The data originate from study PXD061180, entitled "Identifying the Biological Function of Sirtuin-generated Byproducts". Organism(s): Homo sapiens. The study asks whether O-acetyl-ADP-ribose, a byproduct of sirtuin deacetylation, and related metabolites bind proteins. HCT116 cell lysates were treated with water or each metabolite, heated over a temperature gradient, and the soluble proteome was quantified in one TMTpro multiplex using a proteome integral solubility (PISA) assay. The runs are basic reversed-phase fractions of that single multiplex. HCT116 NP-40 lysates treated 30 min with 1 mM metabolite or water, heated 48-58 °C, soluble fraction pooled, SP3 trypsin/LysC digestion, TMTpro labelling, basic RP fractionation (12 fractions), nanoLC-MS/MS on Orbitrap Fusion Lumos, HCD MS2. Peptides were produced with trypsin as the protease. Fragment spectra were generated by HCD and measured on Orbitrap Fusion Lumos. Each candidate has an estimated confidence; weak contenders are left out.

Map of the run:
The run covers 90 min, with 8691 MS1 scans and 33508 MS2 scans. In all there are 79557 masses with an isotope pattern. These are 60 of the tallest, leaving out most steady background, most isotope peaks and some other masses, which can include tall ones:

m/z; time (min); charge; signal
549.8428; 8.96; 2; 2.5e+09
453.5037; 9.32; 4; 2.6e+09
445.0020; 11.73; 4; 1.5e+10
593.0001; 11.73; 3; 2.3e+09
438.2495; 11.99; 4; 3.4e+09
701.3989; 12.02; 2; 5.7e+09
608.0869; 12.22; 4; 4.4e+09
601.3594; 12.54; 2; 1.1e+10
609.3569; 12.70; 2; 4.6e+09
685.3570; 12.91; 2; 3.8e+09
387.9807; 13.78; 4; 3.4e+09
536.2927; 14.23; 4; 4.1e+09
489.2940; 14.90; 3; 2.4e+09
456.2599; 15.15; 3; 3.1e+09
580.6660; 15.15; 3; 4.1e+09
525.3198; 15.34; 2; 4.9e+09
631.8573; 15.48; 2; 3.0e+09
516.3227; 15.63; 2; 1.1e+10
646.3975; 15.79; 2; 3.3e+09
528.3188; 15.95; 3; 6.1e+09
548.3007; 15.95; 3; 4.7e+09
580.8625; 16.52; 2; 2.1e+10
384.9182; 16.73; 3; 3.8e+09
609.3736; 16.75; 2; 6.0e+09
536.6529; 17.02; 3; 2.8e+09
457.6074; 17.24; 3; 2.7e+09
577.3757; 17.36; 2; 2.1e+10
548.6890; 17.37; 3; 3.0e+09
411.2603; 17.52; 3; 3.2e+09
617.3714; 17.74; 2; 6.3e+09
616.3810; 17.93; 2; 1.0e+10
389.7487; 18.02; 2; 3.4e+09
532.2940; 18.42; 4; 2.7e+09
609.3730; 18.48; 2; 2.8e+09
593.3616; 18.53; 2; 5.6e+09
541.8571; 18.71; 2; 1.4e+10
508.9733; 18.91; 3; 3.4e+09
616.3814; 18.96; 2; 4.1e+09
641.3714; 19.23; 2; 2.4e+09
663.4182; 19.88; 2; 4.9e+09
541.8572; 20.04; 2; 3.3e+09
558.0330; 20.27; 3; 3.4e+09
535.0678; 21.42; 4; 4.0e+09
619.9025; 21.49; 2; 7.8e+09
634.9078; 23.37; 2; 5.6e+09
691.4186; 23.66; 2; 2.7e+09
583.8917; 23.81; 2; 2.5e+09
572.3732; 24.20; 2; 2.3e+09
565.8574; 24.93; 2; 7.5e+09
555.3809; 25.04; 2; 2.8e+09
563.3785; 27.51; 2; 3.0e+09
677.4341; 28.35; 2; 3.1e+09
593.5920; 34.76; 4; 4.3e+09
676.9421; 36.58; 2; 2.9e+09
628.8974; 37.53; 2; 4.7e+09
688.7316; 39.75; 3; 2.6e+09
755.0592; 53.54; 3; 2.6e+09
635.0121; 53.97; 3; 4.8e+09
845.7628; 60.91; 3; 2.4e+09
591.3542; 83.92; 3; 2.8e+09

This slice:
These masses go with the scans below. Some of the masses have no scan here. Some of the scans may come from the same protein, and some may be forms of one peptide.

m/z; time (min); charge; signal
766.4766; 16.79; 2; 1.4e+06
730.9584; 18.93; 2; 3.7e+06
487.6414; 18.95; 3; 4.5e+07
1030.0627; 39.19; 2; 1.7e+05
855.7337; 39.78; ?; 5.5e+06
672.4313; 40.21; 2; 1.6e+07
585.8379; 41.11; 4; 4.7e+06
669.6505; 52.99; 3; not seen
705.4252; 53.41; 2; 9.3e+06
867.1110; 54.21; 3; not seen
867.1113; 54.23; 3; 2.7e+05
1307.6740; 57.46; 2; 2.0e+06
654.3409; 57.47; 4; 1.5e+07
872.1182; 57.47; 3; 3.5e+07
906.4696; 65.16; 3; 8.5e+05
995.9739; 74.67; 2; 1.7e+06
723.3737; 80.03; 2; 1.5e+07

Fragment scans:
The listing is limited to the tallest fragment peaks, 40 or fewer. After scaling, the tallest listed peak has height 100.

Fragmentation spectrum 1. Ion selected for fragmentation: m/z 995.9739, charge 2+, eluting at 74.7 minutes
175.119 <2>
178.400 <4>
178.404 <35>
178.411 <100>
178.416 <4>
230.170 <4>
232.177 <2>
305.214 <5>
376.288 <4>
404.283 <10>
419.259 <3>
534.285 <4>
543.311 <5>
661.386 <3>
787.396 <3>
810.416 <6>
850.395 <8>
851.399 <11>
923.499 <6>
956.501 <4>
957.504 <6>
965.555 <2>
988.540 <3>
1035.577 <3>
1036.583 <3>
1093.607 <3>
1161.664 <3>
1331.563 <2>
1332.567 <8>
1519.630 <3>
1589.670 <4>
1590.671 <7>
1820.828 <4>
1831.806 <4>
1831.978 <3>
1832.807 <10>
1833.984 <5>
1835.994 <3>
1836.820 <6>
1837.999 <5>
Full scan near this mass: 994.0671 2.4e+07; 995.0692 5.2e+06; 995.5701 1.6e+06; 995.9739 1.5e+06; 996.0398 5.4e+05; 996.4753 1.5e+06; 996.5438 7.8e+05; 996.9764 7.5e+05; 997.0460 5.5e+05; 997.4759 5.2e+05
Fragment annotation:
175.119 → y1
305.214 → cleaved tag
376.288 → a1
404.283 → b1
661.386 → b4
850.395 → y7
Shortlist: {"[+304.2071]-VAADMFSDGNFNWGR": "90%"}
From: Apoptosis regulator BAX (BAX, Q07812)

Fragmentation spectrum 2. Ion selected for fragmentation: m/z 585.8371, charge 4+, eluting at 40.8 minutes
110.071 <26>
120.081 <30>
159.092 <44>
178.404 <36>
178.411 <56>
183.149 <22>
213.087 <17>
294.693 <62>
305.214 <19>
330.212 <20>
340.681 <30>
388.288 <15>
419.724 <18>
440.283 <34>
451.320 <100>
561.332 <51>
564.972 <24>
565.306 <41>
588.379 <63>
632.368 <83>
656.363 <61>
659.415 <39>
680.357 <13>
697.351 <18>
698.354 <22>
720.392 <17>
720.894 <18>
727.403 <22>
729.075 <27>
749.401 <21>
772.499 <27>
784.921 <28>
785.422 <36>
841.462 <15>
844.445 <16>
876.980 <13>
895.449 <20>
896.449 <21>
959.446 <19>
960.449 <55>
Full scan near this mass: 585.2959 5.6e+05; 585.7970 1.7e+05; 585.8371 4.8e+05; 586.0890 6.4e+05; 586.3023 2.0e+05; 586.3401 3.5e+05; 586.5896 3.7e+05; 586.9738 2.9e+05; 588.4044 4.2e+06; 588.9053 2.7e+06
Fragment annotation:
110.071 → immonium H
294.693 → y2(2+)
305.214 → cleaved tag
330.212 → y3(2+)
451.320 → y1
588.379 → y2
659.415 → y3
772.499 → y4
Shortlist: {"YASLC[+57.0215]GK[+304.2071]SGRLALAHK[+304.2071]": "65%", "other": "35%"}
From: Serine/threonine-protein kinase mTOR (MTOR, P42345), if the peptide is right

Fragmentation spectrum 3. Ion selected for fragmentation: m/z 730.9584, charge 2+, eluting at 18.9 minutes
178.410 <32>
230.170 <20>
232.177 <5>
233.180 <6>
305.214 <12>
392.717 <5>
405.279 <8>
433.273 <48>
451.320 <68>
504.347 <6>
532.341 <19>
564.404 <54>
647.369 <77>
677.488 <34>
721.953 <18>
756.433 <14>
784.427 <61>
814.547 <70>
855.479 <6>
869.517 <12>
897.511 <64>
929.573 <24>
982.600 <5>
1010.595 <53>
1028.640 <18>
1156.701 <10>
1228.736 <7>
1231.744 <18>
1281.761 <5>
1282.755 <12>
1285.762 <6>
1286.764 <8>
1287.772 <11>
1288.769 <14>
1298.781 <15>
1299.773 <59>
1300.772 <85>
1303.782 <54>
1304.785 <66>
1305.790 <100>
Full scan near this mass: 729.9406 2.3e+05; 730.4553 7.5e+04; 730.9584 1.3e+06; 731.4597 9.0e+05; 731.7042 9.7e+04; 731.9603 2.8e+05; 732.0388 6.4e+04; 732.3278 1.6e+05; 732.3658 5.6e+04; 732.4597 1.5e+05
Fragment annotation:
305.214 → cleaved tag
392.717 → b4(2+)
405.279 → a1
433.273 → b1
451.320 → y1
504.347 → a2
532.341 → b2
564.404 → y2
647.369 → b3
677.488 → y3
721.953 → precursor-H2O(2+)
756.433 → a4
784.427 → b4
814.547 → y4
869.517 → a5
897.511 → b5
929.573 → y5
982.600 → a6
1010.595 → b6
1028.640 → y6
Shortlist: {"[+304.2071]-QVDHLIK[+304.2071]": "99%"}
From: FAST kinase domain-containing protein 4 (TBRG4, Q969Z0)

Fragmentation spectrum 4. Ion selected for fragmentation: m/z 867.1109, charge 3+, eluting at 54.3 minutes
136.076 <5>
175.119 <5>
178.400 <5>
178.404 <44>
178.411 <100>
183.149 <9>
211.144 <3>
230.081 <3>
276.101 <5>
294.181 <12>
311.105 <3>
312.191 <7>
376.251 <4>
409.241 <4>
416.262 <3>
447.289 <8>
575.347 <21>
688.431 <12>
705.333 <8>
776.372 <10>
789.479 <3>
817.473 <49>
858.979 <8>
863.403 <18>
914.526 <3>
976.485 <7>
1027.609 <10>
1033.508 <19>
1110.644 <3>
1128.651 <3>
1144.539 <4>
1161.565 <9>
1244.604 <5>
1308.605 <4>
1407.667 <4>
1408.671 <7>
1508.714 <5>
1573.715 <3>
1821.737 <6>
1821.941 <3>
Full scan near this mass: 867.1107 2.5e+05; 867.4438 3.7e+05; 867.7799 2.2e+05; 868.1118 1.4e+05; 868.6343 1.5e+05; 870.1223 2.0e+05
Fragment annotation:
136.076 → immonium Y
175.119 → y1
183.149 → int. PI-CO
211.144 → int. PI
276.101 → int. M[+15.9949]Q
294.181 → int. PIT-H2O
311.105 → int. YM[+15.9949]
312.191 → int. PIT
376.251 → b1
416.262 → y3
447.289 → b2
575.347 → b3
688.431 → b4
705.333 → y5
776.372 → y6
789.479 → a5
817.473 → b5
863.403 → y7
914.526 → b6
976.485 → y8
1027.609 → b7
1033.508 → y9
1110.644 → b8-H2O
1128.651 → b8
1144.539 → y10-NH3
1161.565 → y10
1244.604 → y11-CH4SO
1308.605 → y11
1407.667 → y12-CH4SO
1508.714 → y13-CH4SO
Shortlist: {"[+304.2071]-AAQLEPITYM[+15.9949]QGLSAC[+57.0215]EQIR": "99%"}
From: Rho-related GTP-binding protein RhoF (RHOF, Q9HBH0)

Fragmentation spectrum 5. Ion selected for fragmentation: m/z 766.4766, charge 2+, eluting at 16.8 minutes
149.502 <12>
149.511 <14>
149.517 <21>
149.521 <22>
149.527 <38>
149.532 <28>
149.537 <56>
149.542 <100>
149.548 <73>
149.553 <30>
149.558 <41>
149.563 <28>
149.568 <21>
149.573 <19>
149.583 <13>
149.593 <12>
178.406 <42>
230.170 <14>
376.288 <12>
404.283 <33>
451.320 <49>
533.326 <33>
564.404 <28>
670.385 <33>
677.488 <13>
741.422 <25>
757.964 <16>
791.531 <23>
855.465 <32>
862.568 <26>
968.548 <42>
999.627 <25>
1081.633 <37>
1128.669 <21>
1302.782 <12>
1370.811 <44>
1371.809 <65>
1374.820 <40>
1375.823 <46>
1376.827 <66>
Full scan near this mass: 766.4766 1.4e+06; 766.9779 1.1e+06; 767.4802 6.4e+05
Fragment annotation:
376.288 → a1
404.283 → b1
451.320 → y1
533.326 → b2
564.404 → y2
670.385 → b3
677.488 → y3
741.422 → b4
757.964 → precursor-NH3(2+)
791.531 → y4
855.465 → b5
862.568 → y5
968.548 → b6
999.627 → y6
1081.633 → b7
1128.669 → y7
Shortlist: {"[+304.2071]-VEHANIIK[+304.2071]": "99%"}
From: PAS domain-containing serine/threonine-protein kinase (PASK, Q96RG2)

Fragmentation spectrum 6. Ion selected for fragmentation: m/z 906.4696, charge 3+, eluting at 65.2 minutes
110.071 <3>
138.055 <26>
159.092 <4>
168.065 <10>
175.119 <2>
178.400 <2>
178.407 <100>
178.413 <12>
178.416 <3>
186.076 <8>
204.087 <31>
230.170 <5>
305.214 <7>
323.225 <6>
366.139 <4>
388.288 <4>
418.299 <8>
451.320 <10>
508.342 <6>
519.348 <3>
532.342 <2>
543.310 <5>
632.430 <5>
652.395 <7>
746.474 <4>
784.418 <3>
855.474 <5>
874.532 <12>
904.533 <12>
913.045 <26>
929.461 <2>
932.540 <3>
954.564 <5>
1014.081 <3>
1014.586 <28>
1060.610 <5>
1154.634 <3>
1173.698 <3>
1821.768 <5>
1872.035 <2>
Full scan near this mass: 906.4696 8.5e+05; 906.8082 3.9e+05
Fragment annotation:
138.055 → HexNAc fragment oxonium
159.092 → immonium W
168.065 → HexNAc-2H2O oxonium
186.076 → HexNAc-H2O oxonium
204.087 → HexNAc oxonium
305.214 → cleaved tag
366.139 → HexHexNAc oxonium
418.299 → b1
451.320 → y1
519.348 → b2
632.430 → b3
652.395 → y3
746.474 → b4
874.532 → b5
913.045 → Y0(2+)
1014.586 → Y1(2+)
1060.610 → b6
1173.698 → b7
Shortlist: {"[+304.2071]-LTINQWISN[+892.3172]K[+304.2071]": "90%"}
From: Antithrombin-III (SERPINC1, P41361, Bos taurus), a common contaminant

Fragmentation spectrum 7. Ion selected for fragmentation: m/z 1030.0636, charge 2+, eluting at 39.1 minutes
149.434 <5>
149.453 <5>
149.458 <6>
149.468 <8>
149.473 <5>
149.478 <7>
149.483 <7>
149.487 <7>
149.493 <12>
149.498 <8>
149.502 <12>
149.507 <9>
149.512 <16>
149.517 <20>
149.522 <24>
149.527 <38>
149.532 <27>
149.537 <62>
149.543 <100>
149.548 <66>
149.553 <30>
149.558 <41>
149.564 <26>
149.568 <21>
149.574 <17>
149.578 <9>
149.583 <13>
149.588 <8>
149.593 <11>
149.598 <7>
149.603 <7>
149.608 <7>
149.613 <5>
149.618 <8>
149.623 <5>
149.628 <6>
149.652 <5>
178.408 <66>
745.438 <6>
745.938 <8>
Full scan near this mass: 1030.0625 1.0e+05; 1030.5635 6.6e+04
Fragment annotation: no assignments
Shortlist: {"[+304.2071]-ANC[+57.0215]EPQTYGIGLK[+304.2071]": "60%", "other": "40%"}
From: Electron transfer flavoprotein-ubiquinone oxidoreductase, mitochondrial (ETFDH, Q16134), if the peptide is right

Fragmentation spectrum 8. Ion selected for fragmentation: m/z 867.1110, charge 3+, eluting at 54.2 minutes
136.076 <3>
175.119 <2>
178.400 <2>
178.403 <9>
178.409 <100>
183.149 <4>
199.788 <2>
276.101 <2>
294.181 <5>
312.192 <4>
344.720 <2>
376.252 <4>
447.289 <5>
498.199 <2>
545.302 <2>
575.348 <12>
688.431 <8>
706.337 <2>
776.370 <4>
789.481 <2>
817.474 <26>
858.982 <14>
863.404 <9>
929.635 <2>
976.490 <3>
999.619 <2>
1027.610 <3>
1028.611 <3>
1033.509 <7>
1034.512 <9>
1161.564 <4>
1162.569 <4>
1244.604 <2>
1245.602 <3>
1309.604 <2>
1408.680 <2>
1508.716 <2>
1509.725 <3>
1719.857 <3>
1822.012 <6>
The same precursor as scan 4 and at about the same time. The peaks in common include that scan's b5, b7, y1, y6, y7, y8, y9 and y10.
Fragment annotation:
136.076 → immonium Y
175.119 → y1
294.181 → int. PIT-H2O
312.192 → int. PIT
376.252 → b1
447.289 → b2
545.302 → y4
575.348 → b3
688.431 → b4
776.370 → y6
789.481 → a5
817.474 → b5
863.404 → y7
976.490 → y8
999.619 → a7
1027.610 → b7
1028.611 → b7 M+1
1033.509 → y9
1034.512 → y9 M+1
1161.564 → y10
1162.569 → y10 M+1
1244.604 → y11-CH4SO
1245.602 → y11-CH4SO M+1
1508.716 → y13-CH4SO
1509.725 → y13-CH4SO M+1
Shortlist: {"[+304.2071]-AAQLEPITYM[+15.9949]QGLSAC[+57.0215]EQIR": "99%"}
From: Rho-related GTP-binding protein RhoF (RHOF, Q9HBH0)

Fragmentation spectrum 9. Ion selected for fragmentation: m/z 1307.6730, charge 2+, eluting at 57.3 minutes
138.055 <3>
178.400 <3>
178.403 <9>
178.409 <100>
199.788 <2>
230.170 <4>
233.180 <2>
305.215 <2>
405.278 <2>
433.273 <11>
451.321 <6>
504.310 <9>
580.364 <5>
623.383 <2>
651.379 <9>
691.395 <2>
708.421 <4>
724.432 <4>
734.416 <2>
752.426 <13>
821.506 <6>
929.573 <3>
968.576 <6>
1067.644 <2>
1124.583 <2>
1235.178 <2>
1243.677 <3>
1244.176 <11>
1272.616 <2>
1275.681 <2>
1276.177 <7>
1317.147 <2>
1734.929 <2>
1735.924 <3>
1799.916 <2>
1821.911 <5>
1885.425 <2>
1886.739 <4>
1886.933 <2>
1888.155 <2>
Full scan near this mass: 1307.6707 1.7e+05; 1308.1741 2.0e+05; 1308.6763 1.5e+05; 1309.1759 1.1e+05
Fragment annotation:
305.215 → cleaved tag
405.278 → a1
433.273 → b1
451.321 → y1
504.310 → b2
580.364 → y2
623.383 → a3
651.379 → b3
691.395 → y3-NH3
708.421 → y3
724.432 → a4
734.416 → b4-H2O
752.426 → b4
821.506 → y4
968.576 → y5
1067.644 → y6
1124.583 → b8
1275.681 → precursor-CH4SO(2+)
Shortlist: {"[+304.2071]-QAFTPSSTM[+15.9949]M[+15.9949]EVFLQEK[+304.2071]": "99%"}
From: Ubiquitin-associated protein 2-like (UBAP2L, Q14157)

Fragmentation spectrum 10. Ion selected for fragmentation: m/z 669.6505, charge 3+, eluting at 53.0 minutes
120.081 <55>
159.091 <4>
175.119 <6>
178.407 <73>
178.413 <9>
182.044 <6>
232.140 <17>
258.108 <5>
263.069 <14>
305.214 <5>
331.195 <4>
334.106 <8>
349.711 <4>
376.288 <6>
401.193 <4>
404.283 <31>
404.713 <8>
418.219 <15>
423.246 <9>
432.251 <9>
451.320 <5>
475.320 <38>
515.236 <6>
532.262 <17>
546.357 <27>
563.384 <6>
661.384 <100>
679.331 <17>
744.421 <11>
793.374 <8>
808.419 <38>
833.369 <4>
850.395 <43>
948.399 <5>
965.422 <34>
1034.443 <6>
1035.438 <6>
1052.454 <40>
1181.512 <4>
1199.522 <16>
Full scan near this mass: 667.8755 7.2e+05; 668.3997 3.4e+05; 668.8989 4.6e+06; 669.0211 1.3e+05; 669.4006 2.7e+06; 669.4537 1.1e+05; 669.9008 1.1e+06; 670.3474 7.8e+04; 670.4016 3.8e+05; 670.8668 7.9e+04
Relative to scan 1, this peptide measures about 16.00 Da heavier. The peaks in common include scan 1's b1, b4, y1 and y7.
Fragment annotation:
120.081 → immonium F
159.091 → immonium W
175.119 → y1
232.140 → y2
258.108 → int. AAD
263.069 → int. DM[+15.9949]
305.214 → cleaved tag
334.106 → int. ADM[+15.9949]
376.288 → a1
401.193 → y3-NH3
404.283 → b1
418.219 → y3
475.320 → b2
515.236 → y4-NH3
532.262 → y4
546.357 → b3
661.384 → b4
679.331 → y5
744.421 → b5-CH4SO
793.374 → y6
808.419 → b5
833.369 → y7-NH3
850.395 → y7
948.399 → y8-NH3
965.422 → y8
1034.443 → y9-H2O
1035.438 → y9-H2O M+1
1052.454 → y9
1181.512 → y10-H2O
1199.522 → y10
Shortlist: {"[+304.2071]-VAADM[+15.9949]FSDGNFNWGR": "99%"}
From: Apoptosis regulator BAX (BAX, Q07812)

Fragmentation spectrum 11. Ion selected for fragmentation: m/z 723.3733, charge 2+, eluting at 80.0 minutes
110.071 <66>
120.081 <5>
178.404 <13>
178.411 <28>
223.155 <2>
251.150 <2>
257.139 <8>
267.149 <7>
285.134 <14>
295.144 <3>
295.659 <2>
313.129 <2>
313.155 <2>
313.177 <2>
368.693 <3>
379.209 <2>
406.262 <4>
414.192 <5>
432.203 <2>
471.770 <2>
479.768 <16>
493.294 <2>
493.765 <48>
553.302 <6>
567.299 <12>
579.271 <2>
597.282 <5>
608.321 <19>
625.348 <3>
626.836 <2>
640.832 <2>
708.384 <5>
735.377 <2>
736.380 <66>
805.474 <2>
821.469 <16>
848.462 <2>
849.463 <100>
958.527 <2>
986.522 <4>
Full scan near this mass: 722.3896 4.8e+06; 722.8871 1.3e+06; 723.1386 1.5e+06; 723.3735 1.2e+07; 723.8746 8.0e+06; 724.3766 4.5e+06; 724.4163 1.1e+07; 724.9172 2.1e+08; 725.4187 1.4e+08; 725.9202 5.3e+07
Fragment annotation:
110.071 → immonium H
120.081 → immonium F
223.155 → int. IH-CO
251.150 → int. IH
257.139 → int. HF-CO
285.134 → int. HF
295.144 → y2-H2O
313.155 → y2
379.209 → int. QIH
406.262 → b1
432.203 → int. HFF
493.294 → b2
493.765 → b6(2+)
567.299 → b7(2+)
579.271 → y4-H2O
597.282 → y4
608.321 → b3
640.832 → b8(2+)
708.384 → a4
736.380 → b4
821.469 → a5
849.463 → b5
958.527 → a6
986.522 → b6
Shortlist: {"[+304.2071]-TSDQIHFFF": "99%"}
From: Antithrombin-III (SERPINC1, P41361, Bos taurus), a common contaminant

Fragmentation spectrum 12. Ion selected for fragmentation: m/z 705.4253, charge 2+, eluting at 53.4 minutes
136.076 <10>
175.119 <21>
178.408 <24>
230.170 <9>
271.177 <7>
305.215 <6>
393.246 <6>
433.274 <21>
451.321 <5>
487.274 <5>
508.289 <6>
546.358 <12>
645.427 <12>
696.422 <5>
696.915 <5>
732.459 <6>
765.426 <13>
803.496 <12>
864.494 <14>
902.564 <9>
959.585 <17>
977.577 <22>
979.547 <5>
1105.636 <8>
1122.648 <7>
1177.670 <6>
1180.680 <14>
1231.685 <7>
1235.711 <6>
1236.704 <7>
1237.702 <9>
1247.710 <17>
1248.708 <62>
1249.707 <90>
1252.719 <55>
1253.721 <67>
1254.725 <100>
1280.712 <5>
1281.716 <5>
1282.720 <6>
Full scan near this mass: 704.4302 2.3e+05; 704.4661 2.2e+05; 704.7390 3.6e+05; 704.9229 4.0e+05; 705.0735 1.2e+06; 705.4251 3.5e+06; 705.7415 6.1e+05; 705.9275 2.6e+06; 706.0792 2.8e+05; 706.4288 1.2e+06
Fragment annotation:
136.076 → immonium Y
175.119 → y1
271.177 → y2-NH3
305.215 → cleaved tag
433.274 → b1
508.289 → y4
546.358 → b2
645.427 → b3
696.422 → precursor-H2O(2+)
696.915 → precursor-NH3(2+)
732.459 → b4
765.426 → y7
803.496 → b5
864.494 → y8
902.564 → b6
959.585 → b7
977.577 → y9
1122.648 → b8
Shortlist: {"[+304.2071]-QLVSAVGYLR": "99%"}
From: PAS domain-containing serine/threonine-protein kinase (PASK, Q96RG2)

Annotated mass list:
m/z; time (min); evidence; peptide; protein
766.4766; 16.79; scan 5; [+304.2071]-VEHANIIK[+304.2071]; PASK
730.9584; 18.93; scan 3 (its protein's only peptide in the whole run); [+304.2071]-QVDHLIK[+304.2071]; TBRG4 (rests on one peptide)
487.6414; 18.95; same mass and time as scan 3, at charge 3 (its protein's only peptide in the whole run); [+304.2071]-QVDHLIK[+304.2071]; TBRG4 (rests on one peptide)
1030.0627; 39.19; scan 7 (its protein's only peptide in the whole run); [+304.2071]-ANC[+57.0215]EPQTYGIGLK[+304.2071] (uncertain); ETFDH, if the peptide is right (rests on one peptide)
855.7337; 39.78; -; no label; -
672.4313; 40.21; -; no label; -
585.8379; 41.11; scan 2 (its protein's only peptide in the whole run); YASLC[+57.0215]GK[+304.2071]SGRLALAHK[+304.2071] (uncertain); MTOR, if the peptide is right (rests on one peptide)
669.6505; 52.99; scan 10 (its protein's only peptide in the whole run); [+304.2071]-VAADM[+15.9949]FSDGNFNWGR; BAX (rests on one peptide)
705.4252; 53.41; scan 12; [+304.2071]-QLVSAVGYLR; PASK
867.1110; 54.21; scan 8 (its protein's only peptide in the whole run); [+304.2071]-AAQLEPITYM[+15.9949]QGLSAC[+57.0215]EQIR; RHOF (rests on one peptide)
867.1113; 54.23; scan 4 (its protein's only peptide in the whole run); [+304.2071]-AAQLEPITYM[+15.9949]QGLSAC[+57.0215]EQIR; RHOF (rests on one peptide)
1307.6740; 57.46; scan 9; [+304.2071]-QAFTPSSTM[+15.9949]M[+15.9949]EVFLQEK[+304.2071]; UBAP2L
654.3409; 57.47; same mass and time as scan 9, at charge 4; [+304.2071]-QAFTPSSTM[+15.9949]M[+15.9949]EVFLQEK[+304.2071]; UBAP2L
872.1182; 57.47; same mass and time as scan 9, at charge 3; [+304.2071]-QAFTPSSTM[+15.9949]M[+15.9949]EVFLQEK[+304.2071]; UBAP2L
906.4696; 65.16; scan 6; [+304.2071]-LTINQWISN[+892.3172]K[+304.2071]; SERPINC1 of Bos taurus, a contaminant
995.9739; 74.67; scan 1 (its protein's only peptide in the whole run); [+304.2071]-VAADMFSDGNFNWGR; BAX (rests on one peptide)
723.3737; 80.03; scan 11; [+304.2071]-TSDQIHFFF; SERPINC1 of Bos taurus, a contaminant

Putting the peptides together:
- Scans 5 and 12: 2 peptides of PAS domain-containing serine/threonine-protein kinase (PASK, Q96RG2). These scans cover residues 1059-1066 and 1111-1120 of its 1323 residues.
- Scans 6 and 11: 2 peptides of Antithrombin-III (SERPINC1, P41361, Bos taurus), a common contaminant. These scans cover residues 148-156 and 217-226 of its 465 residues.